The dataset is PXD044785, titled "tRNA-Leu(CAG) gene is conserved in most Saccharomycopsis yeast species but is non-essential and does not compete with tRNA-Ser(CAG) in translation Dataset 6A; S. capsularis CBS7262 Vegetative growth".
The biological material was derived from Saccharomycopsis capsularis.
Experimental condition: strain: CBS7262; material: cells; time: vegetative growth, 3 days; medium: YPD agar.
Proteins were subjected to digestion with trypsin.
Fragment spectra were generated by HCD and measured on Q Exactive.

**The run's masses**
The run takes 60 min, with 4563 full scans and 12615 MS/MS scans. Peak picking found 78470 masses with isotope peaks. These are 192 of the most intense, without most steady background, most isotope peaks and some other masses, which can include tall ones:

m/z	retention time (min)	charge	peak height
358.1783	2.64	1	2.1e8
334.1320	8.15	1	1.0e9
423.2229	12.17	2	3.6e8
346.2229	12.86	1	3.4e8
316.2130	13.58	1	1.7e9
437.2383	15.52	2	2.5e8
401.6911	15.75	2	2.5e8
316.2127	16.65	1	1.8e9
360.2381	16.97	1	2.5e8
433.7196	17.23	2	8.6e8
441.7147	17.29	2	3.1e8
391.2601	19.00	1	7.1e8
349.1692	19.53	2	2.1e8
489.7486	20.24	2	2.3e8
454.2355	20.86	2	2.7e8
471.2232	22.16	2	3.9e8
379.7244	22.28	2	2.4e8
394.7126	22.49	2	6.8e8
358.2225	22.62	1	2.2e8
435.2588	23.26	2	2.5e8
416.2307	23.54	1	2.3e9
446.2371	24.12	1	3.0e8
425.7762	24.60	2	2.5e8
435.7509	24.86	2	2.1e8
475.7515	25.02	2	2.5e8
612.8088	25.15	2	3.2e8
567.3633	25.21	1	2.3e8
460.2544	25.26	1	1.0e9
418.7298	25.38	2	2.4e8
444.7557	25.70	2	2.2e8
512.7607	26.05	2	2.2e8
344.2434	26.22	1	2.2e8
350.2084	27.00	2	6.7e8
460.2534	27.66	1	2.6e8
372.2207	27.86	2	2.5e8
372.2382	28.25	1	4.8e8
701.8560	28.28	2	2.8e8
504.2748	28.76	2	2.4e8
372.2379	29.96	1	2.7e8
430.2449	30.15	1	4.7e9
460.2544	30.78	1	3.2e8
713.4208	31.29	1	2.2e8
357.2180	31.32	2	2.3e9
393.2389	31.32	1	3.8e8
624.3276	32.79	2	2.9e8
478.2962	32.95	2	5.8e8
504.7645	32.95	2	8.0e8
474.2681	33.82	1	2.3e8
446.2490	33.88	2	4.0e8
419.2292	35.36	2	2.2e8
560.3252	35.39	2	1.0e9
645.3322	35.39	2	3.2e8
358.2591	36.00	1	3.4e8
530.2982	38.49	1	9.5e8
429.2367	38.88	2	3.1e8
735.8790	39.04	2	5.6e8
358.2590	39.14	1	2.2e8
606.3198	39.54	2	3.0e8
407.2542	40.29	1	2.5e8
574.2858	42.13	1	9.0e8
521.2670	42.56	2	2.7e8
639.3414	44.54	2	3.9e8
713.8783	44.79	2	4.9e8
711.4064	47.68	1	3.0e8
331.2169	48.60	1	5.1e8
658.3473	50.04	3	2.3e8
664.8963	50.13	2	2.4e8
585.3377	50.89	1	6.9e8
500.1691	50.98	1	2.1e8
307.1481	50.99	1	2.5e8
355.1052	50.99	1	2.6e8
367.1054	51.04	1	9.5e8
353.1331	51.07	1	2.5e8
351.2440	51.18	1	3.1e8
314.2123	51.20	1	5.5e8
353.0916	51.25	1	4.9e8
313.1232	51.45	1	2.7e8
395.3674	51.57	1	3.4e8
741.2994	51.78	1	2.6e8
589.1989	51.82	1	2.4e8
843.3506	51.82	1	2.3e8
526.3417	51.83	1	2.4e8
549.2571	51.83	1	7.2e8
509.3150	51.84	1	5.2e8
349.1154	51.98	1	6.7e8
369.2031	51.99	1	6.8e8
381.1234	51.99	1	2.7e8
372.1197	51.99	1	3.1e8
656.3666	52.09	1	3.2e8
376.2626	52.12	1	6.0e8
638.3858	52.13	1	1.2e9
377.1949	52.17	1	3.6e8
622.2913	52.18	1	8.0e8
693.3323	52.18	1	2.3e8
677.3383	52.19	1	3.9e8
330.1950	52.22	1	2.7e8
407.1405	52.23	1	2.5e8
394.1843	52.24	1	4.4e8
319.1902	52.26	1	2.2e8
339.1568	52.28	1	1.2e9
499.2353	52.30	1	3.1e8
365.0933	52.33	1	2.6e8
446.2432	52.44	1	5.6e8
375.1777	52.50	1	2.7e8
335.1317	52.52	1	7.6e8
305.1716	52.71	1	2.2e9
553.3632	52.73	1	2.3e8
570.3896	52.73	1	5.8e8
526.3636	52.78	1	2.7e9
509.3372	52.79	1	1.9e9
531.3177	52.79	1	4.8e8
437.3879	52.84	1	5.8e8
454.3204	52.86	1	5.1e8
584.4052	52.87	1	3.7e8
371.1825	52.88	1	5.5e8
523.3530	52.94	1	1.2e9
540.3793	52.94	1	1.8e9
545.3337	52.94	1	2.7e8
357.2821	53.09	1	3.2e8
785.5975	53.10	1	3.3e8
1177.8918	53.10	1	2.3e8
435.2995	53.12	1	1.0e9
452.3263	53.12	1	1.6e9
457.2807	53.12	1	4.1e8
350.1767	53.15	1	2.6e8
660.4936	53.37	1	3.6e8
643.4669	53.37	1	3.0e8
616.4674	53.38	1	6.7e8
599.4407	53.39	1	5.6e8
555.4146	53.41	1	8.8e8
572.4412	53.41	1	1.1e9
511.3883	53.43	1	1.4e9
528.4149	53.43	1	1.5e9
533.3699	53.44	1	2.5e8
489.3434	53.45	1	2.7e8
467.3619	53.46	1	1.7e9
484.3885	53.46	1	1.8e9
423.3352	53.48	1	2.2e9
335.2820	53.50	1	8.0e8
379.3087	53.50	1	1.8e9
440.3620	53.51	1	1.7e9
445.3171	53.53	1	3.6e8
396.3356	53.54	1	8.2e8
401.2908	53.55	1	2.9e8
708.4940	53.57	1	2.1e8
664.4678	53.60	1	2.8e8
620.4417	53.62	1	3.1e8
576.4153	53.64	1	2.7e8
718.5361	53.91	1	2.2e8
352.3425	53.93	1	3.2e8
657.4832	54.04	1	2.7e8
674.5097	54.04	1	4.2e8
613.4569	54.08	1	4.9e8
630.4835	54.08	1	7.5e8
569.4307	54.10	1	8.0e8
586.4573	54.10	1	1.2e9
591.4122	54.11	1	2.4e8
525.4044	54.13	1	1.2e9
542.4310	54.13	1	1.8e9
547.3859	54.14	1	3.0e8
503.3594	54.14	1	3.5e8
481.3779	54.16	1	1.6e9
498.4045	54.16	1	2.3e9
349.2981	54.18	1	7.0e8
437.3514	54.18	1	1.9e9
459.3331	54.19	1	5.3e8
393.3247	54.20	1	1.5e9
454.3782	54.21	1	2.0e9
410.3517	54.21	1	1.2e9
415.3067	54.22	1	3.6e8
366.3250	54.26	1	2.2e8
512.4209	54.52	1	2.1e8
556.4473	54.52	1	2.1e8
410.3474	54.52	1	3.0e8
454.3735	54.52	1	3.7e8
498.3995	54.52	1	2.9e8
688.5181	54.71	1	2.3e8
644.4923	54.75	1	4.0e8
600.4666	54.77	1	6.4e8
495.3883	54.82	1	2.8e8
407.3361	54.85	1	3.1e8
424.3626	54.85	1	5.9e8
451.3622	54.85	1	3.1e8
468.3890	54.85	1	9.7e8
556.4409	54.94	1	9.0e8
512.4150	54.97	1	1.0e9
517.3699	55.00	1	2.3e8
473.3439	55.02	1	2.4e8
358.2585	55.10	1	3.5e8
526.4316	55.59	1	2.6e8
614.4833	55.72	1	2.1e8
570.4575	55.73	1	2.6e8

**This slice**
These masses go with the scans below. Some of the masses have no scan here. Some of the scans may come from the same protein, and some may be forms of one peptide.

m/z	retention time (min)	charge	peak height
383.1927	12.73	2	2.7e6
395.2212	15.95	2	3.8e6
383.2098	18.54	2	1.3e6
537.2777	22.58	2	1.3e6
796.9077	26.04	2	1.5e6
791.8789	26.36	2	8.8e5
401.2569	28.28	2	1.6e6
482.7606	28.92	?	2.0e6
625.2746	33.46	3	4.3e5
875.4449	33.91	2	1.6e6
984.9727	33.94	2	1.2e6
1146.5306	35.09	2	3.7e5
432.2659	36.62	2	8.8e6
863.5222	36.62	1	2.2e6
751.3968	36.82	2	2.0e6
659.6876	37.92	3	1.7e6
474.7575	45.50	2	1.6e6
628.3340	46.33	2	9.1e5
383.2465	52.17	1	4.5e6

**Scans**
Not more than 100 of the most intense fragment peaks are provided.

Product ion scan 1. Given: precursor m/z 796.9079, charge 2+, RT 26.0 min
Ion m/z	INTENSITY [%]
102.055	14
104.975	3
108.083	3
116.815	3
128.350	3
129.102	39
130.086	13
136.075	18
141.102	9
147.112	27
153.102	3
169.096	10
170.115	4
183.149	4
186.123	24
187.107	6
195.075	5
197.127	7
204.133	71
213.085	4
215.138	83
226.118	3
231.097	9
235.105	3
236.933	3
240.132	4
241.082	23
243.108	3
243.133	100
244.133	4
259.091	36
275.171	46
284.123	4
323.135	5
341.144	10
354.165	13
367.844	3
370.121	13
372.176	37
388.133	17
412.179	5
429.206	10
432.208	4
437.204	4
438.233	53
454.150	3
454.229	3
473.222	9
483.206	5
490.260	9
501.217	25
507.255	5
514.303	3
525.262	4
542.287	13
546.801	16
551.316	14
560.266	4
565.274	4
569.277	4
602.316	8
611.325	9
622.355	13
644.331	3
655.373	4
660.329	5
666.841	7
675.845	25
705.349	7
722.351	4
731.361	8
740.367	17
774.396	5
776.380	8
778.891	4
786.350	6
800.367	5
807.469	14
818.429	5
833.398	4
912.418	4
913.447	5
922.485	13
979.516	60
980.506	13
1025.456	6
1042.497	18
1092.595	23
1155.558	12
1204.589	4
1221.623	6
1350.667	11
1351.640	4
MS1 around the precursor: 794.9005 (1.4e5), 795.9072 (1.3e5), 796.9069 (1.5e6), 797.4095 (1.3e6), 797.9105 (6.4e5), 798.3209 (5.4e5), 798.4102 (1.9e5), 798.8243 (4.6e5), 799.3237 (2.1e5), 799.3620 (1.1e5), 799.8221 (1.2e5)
Matches:
1. IEEELGDK[+57.0215]AIYAGK 0.90
Interpreted peaks:
  147.11 y(1)
  204.13 y(2)
  275.17 y(3)
  438.23 y(4)
  551.32 y(5)
  622.36 y(6)
  807.47 y(7)
  979.52 y(9)
  490.26 y(9)^2+
  1092.60 y(10)
  546.80 y(10)^2+
  611.33 y(11)^2+
  675.85 y(12)^2+
  740.37 y(13)^2+
  243.13 b(2)
  372.18 b(3)
  501.22 b(4)
  786.35 b(7)
  1042.50 b(9)
  129.10 y(1)-H2O
  130.09 y(1)-NH3
  186.12 y(2)-H2O
  187.11 y(2)-NH3
  602.32 y(11)-H2O^2+
  666.84 y(12)-H2O^2+
  731.36 y(13)-H2O^2+
  354.17 b(3)-H2O
  483.21 b(4)-H2O
  215.14 a(2)
  473.22 a(4)
  231.10 internal EE-CO
  235.11 internal YA
  241.08 internal EE-H2O
  259.09 internal EE
  370.12 internal EEE-H2O
  388.13 internal EEE
  429.21 internal GDK[+57.0215]A
  102.06 imm(E)
  136.08 imm(Y)

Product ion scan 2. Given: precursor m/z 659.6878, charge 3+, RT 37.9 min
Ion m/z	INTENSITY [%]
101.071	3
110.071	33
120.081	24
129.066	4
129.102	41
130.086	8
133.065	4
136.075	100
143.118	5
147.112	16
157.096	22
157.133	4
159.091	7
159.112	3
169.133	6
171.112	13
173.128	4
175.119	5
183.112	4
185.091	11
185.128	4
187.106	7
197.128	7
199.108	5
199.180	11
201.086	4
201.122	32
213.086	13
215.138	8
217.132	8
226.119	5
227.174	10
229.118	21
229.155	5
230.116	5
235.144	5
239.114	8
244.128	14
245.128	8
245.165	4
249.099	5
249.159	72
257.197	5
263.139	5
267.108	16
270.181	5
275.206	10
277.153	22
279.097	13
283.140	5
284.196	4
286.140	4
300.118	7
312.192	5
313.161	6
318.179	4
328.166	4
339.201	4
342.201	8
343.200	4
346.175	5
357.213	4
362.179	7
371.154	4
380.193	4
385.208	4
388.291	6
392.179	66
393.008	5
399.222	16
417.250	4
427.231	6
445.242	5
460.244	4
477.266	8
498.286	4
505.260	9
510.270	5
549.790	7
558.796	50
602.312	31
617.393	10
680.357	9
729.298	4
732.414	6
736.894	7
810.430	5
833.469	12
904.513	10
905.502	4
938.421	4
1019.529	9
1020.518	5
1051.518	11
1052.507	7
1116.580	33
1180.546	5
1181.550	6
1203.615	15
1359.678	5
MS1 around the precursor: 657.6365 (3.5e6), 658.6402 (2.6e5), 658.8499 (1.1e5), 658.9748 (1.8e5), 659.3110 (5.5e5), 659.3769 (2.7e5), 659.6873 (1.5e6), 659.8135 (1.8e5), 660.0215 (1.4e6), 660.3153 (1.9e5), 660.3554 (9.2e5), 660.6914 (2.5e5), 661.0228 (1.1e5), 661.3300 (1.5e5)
Matches: unidentified

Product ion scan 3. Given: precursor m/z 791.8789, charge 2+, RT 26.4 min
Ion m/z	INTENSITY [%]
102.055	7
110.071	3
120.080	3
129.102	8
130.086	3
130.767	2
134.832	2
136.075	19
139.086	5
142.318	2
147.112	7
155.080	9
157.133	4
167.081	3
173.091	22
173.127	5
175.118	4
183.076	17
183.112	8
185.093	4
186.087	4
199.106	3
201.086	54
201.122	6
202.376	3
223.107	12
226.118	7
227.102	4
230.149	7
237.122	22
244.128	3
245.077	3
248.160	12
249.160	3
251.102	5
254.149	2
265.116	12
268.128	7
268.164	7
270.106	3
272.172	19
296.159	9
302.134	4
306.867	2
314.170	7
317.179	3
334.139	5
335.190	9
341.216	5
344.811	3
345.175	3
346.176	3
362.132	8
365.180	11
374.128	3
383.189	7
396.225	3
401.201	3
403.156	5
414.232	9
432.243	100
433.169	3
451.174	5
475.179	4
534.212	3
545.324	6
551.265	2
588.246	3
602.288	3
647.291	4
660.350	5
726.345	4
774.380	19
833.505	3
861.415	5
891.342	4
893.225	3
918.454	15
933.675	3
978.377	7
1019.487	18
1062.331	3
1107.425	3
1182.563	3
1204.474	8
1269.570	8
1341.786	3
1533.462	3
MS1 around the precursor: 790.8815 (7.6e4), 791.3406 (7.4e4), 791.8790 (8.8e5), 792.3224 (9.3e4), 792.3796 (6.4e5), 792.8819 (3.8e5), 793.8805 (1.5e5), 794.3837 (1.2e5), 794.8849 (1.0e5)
Matches: unknown

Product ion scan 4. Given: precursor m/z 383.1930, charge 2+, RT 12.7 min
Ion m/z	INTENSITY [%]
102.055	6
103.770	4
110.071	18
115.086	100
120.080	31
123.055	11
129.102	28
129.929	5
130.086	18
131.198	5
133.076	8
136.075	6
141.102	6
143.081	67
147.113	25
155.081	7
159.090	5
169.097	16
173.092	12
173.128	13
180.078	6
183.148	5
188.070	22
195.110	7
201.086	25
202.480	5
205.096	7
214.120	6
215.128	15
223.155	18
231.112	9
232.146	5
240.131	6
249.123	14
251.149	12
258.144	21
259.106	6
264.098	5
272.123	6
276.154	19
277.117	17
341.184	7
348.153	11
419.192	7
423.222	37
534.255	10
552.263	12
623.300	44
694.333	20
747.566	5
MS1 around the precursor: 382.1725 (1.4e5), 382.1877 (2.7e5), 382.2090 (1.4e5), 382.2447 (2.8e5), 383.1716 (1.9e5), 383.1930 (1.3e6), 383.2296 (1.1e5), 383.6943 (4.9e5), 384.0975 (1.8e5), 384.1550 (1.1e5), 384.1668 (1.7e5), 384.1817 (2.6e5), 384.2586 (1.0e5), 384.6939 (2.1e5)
Matches:
1. AAAEFEK 0.99
Interpreted peaks:
  147.11 y(1)
  276.15 y(2)
  423.22 y(3)
  552.26 y(4)
  623.30 y(5)
  694.33 y(6)
  143.08 b(2)
  214.12 b(3)
  129.10 y(1)-H2O
  130.09 y(1)-NH3
  258.14 y(2)-H2O
  534.26 y(4)-H2O
  115.09 a(2)
  173.09 internal AE-CO
  201.09 internal AE
  249.12 internal EF-CO
  259.11 internal EF-H2O
  272.12 internal AAE
  277.12 internal EF
  348.15 internal AEF
  419.19 internal AAEF
  102.06 imm(E)
  120.08 imm(F)

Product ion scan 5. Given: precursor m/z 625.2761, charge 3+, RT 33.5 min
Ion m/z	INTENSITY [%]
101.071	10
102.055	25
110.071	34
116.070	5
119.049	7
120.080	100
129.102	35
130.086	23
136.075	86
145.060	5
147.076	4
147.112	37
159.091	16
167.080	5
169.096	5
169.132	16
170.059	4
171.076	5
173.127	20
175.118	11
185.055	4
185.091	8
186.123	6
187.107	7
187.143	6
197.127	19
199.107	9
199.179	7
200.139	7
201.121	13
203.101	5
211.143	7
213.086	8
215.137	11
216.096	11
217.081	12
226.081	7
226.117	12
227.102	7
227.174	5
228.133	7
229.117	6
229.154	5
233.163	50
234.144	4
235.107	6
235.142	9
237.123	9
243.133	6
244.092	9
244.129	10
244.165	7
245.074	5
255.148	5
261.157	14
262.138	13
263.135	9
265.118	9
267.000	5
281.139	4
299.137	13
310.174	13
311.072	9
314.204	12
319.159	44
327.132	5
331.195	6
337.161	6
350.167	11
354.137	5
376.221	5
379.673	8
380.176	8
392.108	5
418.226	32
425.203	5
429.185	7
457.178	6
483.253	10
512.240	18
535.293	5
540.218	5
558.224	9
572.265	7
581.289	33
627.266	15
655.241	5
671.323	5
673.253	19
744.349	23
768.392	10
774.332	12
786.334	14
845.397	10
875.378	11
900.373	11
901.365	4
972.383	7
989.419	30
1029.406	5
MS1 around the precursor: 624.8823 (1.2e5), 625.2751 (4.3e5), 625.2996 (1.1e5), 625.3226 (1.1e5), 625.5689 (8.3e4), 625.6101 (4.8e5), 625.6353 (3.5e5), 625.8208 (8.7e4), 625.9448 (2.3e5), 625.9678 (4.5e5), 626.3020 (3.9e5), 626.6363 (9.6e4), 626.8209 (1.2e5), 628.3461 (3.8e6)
Matches:
1. DGFHTDLNETYYVGDK 0.99
Interpreted peaks:
  147.11 y(1)
  262.14 y(2)
  319.16 y(3)
  418.23 y(4)
  581.29 y(5)
  744.35 y(6)
  845.40 y(7)
  457.18 b(4)
  558.22 b(5)
  673.25 b(6)
  786.33 b(7)
  900.37 b(8)
  129.10 y(1)-H2O
  130.09 y(1)-NH3
  244.13 y(2)-H2O
  540.22 b(5)-H2O
  655.24 b(6)-H2O
  145.06 a(2)
  429.19 a(4)
  200.14 internal LN-CO
  201.12 internal DL-CO
  216.10 internal NE-CO
  217.08 internal TD
  226.08 internal NE-H2O
  228.13 internal LN
  229.12 internal DL
  235.14 internal YV-CO
  237.12 internal TY-CO
  244.09 internal NE
  263.14 internal YV
  265.12 internal TY
  299.14 internal YY-CO
  327.13 internal YY
  354.14 internal HTD
  102.06 imm(E)
  110.07 imm(H)
  120.08 imm(F)
  136.08 imm(Y)

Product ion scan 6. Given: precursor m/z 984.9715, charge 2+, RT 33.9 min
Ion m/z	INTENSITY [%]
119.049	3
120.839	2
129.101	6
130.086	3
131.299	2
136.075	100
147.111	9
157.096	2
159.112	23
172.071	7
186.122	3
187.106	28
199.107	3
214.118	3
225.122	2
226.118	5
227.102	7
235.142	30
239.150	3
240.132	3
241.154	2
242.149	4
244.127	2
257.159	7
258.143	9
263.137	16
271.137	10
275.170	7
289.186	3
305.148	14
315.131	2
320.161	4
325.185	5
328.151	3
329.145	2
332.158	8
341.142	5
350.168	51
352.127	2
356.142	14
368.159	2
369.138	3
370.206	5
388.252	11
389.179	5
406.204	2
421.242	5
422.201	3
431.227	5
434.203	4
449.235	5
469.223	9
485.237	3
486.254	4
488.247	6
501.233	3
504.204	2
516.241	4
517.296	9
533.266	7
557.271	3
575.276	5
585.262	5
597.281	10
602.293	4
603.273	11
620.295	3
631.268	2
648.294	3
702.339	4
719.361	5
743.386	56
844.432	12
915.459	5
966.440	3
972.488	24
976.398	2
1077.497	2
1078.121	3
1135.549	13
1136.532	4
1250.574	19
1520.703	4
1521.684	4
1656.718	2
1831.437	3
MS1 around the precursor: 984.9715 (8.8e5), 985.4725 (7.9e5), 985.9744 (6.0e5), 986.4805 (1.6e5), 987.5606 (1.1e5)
Matches:
1. SVYVGNVDYGATPEELKQ 0.99
Interpreted peaks:
  275.17 y(2)
  388.25 y(3)
  517.30 y(4)
  743.39 y(6)
  844.43 y(7)
  915.46 y(8)
  972.49 y(9)
  1135.55 y(10)
  1250.57 y(11)
  1520.70 y(14)
  187.11 b(2)
  350.17 b(3)
  449.24 b(4)
  620.30 b(6)
  719.36 b(7)
  257.16 y(2)-H2O
  258.14 y(2)-NH3
  332.16 b(3)-H2O
  431.23 b(4)-H2O
  488.25 b(5)-H2O
  602.29 b(6)-H2O
  603.27 b(6)-NH3
  702.34 b(7)-NH3
  159.11 a(2)
  421.24 a(4)
  129.10 internal VG-CO
  157.10 internal VG
  172.07 internal GN
  186.12 internal NV-CO
  199.11 internal TP
  214.12 internal NV
  227.10 internal PE
  235.14 internal VY-CO
  263.14 internal VY
  271.14 internal VGN
  356.14 internal PEE
  370.21 internal VGNV
  469.22 internal PEEL
  136.08 imm(Y)

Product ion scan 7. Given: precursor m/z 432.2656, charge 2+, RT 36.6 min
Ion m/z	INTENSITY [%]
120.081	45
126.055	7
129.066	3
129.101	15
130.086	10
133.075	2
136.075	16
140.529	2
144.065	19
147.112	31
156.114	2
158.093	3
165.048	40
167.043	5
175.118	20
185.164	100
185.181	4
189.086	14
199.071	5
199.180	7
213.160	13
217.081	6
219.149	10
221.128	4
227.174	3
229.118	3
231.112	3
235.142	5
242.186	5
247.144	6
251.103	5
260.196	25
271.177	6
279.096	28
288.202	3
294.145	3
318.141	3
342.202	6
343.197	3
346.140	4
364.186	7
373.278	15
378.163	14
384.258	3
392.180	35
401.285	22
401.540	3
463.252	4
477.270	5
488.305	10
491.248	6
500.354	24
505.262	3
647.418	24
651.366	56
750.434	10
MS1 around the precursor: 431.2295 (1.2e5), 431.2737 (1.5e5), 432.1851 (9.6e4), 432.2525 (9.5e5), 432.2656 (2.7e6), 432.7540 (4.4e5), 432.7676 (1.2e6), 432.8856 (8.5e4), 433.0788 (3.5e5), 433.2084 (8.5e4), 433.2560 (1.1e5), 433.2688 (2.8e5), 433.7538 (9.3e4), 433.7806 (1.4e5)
Matches:
1. LVYDLLK 0.99
Interpreted peaks:
  147.11 y(1)
  260.20 y(2)
  373.28 y(3)
  488.31 y(4)
  651.37 y(5)
  750.43 y(6)
  213.16 b(2)
  491.25 b(4)
  129.10 y(1)-H2O
  130.09 y(1)-NH3
  242.19 y(2)-H2O
  185.16 a(2)
  463.25 a(4)
  342.20 internal DLL
  378.16 internal VYD
  392.18 internal YDL
  505.26 internal YDLL
  136.08 imm(Y)

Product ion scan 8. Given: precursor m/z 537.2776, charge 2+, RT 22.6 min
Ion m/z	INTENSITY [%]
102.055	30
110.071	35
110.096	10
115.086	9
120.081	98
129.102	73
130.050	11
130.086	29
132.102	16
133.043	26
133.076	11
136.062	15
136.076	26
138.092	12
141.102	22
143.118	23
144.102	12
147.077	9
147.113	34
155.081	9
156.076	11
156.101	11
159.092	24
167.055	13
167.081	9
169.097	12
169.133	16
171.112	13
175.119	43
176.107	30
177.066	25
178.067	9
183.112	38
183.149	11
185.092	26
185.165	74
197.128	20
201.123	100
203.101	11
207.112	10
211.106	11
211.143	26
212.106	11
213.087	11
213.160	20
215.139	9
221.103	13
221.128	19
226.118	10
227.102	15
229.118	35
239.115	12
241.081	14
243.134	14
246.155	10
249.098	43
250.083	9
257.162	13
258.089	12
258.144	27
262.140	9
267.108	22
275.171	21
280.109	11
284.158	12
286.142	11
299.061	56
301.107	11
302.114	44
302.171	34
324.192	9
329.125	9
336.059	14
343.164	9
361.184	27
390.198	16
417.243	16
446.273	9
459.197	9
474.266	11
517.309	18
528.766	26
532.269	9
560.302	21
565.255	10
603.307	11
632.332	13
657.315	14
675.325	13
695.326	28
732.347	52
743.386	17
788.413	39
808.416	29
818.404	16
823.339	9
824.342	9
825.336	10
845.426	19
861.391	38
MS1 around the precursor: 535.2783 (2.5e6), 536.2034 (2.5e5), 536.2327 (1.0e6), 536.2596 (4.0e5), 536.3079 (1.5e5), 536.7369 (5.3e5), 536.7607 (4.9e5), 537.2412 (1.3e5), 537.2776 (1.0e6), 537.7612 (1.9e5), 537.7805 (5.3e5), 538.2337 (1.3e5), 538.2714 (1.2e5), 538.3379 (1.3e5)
Matches:
1. EVLGDGIDQK 0.99
Interpreted peaks:
  147.11 y(1)
  275.17 y(2)
  390.20 y(3)
  560.30 y(5)
  675.33 y(6)
  732.35 y(7)
  845.43 y(8)
  229.12 b(2)
  129.10 y(1)-H2O
  130.09 y(1)-NH3
  257.16 y(2)-H2O
  258.14 y(2)-NH3
  657.32 y(6)-H2O
  211.11 b(2)-H2O
  324.19 b(3)-H2O
  102.06 a(1)
  201.12 a(2)
  528.77 p-NH3^2+

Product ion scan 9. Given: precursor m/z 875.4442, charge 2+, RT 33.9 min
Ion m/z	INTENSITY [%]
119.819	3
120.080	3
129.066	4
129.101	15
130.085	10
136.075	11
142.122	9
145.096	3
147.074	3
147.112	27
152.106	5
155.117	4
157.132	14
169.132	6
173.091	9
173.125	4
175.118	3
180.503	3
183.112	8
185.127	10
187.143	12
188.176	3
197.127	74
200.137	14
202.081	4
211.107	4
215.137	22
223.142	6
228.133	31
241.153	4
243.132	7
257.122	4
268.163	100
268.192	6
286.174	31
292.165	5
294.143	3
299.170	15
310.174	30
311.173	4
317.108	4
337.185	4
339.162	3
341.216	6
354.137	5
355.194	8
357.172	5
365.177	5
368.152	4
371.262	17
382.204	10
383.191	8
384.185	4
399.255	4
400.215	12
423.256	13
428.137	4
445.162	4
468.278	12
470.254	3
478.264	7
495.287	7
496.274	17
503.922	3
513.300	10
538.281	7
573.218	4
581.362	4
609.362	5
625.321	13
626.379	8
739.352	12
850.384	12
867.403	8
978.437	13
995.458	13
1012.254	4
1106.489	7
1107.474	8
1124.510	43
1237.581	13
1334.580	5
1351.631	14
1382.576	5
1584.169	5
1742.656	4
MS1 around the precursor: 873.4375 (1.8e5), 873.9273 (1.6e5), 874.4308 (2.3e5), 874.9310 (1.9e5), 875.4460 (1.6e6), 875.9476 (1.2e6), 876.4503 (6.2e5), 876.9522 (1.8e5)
Matches:
1. LTALNIEQQNSDIYK 0.90
Interpreted peaks:
  147.11 y(1)
  310.17 y(2)
  423.26 y(3)
  538.28 y(4)
  625.32 y(5)
  739.35 y(6)
  867.40 y(7)
  995.46 y(8)
  1124.51 y(9)
  1237.58 y(10)
  1351.63 y(11)
  215.14 b(2)
  286.17 b(3)
  399.26 b(4)
  513.30 b(5)
  626.38 b(6)
  129.10 y(1)-H2O
  130.09 y(1)-NH3
  850.38 y(7)-NH3
  978.44 y(8)-NH3
  1106.49 y(9)-H2O
  1107.47 y(9)-NH3
  197.13 b(2)-H2O
  268.16 b(3)-H2O
  495.29 b(5)-H2O
  496.27 b(5)-NH3
  609.36 b(6)-NH3
  187.14 a(2)
  371.26 a(4)
  145.10 internal TA-CO
  157.13 internal AL-CO
  173.09 internal TA
  185.13 internal AL
  200.14 internal LN-CO
  202.08 internal NS
  228.13 internal LN
  243.13 internal IE
  257.12 internal QQ
  299.17 internal ALN
  317.11 internal NSD
  339.16 internal NIE-H2O
  341.22 internal LNI
  357.17 internal NIE
  400.22 internal TALN
  445.16 internal QNSD
  470.25 internal LNIE
  136.08 imm(Y)

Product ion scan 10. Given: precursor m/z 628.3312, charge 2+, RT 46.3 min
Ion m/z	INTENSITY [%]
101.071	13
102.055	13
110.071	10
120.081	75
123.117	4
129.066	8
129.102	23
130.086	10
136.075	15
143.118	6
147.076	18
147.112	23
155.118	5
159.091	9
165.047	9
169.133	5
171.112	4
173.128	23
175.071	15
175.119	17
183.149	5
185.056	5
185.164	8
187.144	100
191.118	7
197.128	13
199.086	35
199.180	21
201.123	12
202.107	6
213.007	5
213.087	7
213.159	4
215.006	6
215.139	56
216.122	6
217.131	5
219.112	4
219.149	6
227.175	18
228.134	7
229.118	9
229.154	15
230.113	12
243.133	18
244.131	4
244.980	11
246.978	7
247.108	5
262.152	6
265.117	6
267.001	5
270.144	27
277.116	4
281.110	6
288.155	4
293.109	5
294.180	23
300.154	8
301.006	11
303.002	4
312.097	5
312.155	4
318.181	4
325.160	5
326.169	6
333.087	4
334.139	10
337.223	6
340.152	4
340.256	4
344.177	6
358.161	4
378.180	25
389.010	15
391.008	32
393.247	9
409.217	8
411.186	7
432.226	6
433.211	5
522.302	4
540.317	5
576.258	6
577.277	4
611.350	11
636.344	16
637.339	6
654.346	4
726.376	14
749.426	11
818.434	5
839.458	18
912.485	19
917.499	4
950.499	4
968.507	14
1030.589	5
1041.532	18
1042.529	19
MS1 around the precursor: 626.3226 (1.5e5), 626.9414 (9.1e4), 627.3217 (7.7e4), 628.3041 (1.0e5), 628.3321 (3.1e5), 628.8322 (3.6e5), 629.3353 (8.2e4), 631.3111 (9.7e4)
Matches:
1. SSIELDAFVFK 0.99
Interpreted peaks:
  147.11 y(1)
  294.18 y(2)
  393.25 y(3)
  540.32 y(4)
  611.35 y(5)
  726.38 y(6)
  839.46 y(7)
  968.51 y(8)
  175.07 b(2)
  288.16 b(3)
  129.10 y(1)-H2O
  130.09 y(1)-NH3
  522.30 y(4)-H2O
  950.50 y(8)-H2O
  270.14 b(3)-H2O
  147.08 a(2)
  300.15 internal LDA
  318.18 internal AFV
  334.14 internal DAF
  340.15 internal ELD-H2O
  358.16 internal ELD
  102.06 imm(E)
  120.08 imm(F)

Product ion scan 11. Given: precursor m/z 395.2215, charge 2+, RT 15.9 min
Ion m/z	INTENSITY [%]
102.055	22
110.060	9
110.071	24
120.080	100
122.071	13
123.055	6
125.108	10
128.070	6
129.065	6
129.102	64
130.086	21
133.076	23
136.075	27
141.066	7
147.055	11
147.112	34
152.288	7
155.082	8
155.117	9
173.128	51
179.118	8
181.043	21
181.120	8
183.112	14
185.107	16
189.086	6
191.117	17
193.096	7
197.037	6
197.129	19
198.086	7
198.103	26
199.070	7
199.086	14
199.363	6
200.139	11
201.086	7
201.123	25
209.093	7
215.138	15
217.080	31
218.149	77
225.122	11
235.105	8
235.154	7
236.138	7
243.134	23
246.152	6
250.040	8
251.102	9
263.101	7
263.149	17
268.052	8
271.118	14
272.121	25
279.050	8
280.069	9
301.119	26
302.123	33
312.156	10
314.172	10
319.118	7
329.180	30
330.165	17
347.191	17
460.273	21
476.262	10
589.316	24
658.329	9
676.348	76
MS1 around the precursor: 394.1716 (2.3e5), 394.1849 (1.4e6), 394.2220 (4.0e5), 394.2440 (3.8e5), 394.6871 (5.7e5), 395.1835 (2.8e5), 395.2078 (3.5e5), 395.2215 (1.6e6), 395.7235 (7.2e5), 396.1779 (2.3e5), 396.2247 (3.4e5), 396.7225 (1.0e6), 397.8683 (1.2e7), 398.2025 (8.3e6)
Matches:
1. ITDLEAK 0.99
Interpreted peaks:
  147.11 y(1)
  218.15 y(2)
  347.19 y(3)
  460.27 y(4)
  676.35 y(6)
  215.14 b(2)
  330.17 b(3)
  129.10 y(1)-H2O
  130.09 y(1)-NH3
  200.14 y(2)-H2O
  201.12 y(2)-NH3
  329.18 y(3)-H2O
  197.13 b(2)-H2O
  312.16 b(3)-H2O
  314.17 internal LEA
  102.06 imm(E)

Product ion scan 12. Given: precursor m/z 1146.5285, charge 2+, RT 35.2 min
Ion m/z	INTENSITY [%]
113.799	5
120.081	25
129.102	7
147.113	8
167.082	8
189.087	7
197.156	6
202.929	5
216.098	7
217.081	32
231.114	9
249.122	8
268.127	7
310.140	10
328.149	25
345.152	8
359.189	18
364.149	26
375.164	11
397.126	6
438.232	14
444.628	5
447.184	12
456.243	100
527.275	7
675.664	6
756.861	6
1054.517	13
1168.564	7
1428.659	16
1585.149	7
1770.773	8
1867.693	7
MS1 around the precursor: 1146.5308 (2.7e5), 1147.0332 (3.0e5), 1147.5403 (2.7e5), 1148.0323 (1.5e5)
Matches: not identified

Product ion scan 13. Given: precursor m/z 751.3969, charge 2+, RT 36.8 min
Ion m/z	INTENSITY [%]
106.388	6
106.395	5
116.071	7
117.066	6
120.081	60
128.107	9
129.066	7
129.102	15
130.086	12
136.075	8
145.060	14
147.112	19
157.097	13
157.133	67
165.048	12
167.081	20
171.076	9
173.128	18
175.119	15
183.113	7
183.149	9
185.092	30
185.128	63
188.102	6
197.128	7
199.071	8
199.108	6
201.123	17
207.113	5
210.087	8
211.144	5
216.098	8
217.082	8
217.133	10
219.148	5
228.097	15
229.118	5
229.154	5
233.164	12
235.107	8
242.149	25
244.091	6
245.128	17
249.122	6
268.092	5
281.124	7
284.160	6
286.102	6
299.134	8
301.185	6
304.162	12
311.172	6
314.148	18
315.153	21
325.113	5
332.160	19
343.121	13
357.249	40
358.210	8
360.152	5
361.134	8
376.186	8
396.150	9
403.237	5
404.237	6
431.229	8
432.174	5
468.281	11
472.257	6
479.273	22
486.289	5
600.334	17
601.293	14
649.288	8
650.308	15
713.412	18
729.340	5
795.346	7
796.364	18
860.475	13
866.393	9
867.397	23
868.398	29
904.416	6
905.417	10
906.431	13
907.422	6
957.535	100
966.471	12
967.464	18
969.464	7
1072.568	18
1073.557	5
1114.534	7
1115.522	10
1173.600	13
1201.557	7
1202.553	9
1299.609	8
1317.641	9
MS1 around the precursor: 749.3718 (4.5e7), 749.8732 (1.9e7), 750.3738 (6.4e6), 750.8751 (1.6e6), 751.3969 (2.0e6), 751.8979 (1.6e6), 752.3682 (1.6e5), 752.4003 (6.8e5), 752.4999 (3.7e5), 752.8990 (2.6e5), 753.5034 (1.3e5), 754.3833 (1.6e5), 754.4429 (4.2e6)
Matches:
1. LAGSTDPFLNEPLK 0.99
Interpreted peaks:
  147.11 y(1)
  357.25 y(3)
  486.29 y(4)
  600.33 y(5)
  713.41 y(6)
  957.54 y(8)
  479.27 y(8)^2+
  1072.57 y(9)
  1173.60 y(10)
  185.13 b(2)
  242.15 b(3)
  129.10 y(1)-H2O
  130.09 y(1)-NH3
  468.28 y(4)-H2O
  311.17 b(4)-H2O
  157.13 a(2)
  216.10 internal AGS
  358.21 internal PFL
  360.15 internal DPF
  361.13 internal GSTD
  472.26 internal PFLN
  601.29 internal PFLNE
  120.08 imm(F)

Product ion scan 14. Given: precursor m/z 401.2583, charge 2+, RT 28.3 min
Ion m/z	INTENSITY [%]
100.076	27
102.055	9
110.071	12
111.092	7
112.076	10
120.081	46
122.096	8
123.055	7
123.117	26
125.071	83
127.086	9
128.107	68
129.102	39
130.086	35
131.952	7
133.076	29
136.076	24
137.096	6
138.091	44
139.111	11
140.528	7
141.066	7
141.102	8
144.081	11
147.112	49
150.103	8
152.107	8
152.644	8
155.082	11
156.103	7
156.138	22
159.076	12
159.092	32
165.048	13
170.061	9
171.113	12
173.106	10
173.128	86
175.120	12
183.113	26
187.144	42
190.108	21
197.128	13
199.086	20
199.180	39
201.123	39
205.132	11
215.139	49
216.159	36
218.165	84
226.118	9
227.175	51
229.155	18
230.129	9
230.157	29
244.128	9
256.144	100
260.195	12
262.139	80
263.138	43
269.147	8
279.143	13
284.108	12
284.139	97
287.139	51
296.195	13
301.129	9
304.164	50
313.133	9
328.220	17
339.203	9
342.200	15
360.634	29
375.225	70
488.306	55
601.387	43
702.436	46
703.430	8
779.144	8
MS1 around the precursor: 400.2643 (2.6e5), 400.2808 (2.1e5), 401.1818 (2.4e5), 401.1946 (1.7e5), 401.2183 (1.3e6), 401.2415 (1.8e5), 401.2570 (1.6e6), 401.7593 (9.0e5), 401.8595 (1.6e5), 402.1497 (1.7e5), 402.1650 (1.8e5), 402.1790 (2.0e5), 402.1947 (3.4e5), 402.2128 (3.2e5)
Matches:
1. VTILLDK 0.98
Interpreted peaks:
  147.11 y(1)
  262.14 y(2)
  375.23 y(3)
  488.31 y(4)
  601.39 y(5)
  702.44 y(6)
  201.12 b(2)
  129.10 y(1)-H2O
  130.09 y(1)-NH3
  244.13 y(2)-H2O
  183.11 b(2)-H2O
  296.20 b(3)-H2O
  173.13 a(2)
  328.22 internal TIL
  342.20 internal LLD

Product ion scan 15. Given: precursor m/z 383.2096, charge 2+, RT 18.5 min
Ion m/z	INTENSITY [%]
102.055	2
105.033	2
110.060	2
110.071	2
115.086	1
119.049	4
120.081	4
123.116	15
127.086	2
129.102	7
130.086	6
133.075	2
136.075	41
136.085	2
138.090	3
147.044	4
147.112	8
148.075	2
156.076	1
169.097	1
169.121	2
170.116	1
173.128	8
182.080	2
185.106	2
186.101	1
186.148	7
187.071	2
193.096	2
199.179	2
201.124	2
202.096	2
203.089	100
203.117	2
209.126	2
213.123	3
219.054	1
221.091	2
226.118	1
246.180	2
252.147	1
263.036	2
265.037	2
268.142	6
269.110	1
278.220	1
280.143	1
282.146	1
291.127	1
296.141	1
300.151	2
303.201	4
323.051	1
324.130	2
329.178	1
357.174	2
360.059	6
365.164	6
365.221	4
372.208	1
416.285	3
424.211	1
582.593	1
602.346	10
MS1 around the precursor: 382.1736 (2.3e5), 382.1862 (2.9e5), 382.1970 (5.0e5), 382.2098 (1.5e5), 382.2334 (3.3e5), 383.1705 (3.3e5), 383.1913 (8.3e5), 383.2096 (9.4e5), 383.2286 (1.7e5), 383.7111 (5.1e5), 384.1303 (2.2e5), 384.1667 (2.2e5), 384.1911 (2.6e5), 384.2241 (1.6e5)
Matches:
1. YGEIGVK 0.98
Interpreted peaks:
  147.11 y(1)
  246.18 y(2)
  303.20 y(3)
  416.29 y(4)
  602.35 y(6)
  221.09 b(2)
  129.10 y(1)-H2O
  130.09 y(1)-NH3
  193.10 a(2)
  357.17 internal GEIG
  102.06 imm(E)
  136.08 imm(Y)

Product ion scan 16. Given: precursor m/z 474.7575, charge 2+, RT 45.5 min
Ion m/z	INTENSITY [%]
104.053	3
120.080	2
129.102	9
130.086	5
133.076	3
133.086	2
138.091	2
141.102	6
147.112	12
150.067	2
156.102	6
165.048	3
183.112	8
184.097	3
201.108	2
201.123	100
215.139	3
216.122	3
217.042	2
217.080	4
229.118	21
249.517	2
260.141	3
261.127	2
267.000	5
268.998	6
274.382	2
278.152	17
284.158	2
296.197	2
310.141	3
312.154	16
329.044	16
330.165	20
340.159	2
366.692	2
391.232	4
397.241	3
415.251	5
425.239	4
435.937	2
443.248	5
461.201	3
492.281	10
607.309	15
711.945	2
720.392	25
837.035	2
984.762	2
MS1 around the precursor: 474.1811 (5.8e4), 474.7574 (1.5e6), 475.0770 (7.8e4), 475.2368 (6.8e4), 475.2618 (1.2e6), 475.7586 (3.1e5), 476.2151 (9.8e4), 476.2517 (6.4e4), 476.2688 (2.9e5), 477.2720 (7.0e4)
Matches:
1. DLIDTLMK 0.99
Interpreted peaks:
  147.11 y(1)
  278.15 y(2)
  391.23 y(3)
  492.28 y(4)
  607.31 y(5)
  720.39 y(6)
  229.12 b(2)
  129.10 y(1)-H2O
  130.09 y(1)-NH3
  260.14 y(2)-H2O
  261.13 y(2)-NH3
  201.12 a(2)
  215.14 internal TL
  217.08 internal DT
  312.15 internal IDT-H2O
  330.17 internal IDT
  443.25 internal LIDT
  461.20 internal DTLM
  104.05 imm(M)

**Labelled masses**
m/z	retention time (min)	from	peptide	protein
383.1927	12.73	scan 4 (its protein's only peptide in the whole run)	AAAEFEK	Hsp90 cochaperone (A0AAV5QKT6) (rests on one peptide)
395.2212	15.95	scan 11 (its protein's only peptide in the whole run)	ITDLEAK	Far10 protein (A0AAV5QN29) (rests on one peptide)
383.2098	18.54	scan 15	YGEIGVK	Acetyl-CoA carboxylase (A0AAV5QGQ6)
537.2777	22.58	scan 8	EVLGDGIDQK	ALA1
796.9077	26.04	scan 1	IEEELGDK[+57.0215]AIYAGK	phosphopyruvate hydratase (A0AAV5QIS0)
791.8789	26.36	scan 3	unassigned	-
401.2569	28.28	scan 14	VTILLDK	RRM domain-containing protein (A0AAV5QE13)
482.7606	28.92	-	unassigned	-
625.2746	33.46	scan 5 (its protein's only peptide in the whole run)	DGFHTDLNETYYVGDK	Methionine aminopeptidase (A0AAV5QIE5) (rests on one peptide)
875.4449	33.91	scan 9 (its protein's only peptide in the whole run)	LTALNIEQQNSDIYK	PITH domain-containing protein (A0AAV5QEG8) (rests on one peptide)
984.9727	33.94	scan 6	SVYVGNVDYGATPEELKQ	RRM domain-containing protein (A0AAV5QE13)
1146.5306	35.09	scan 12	unassigned	-
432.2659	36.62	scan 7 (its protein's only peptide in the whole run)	LVYDLLK	INT6 (rests on one peptide)
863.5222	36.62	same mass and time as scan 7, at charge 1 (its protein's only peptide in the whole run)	LVYDLLK	INT6 (rests on one peptide)
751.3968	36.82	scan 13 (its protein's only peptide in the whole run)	LAGSTDPFLNEPLK	Phenylalanine--tRNA ligase, mitochondrial (A0AAV5QMQ2) (rests on one peptide)
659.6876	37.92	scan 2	unassigned	-
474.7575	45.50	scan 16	DLIDTLMK	sterol 14alpha-demethylase (A0AAV5QPJ8)
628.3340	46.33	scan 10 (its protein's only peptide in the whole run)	SSIELDAFVFK	GPI ethanolamine phosphate transferase 1 (A0AAV5QHK0) (rests on one peptide)
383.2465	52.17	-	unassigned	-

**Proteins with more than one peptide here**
- Scans 6 and 14: 2 peptides of RRM domain-containing protein (DASC09_002890, A0AAV5QE13, Saccharomycopsis crataegensis). These scans cover residues 91-108 and 121-127 of its 204 residues.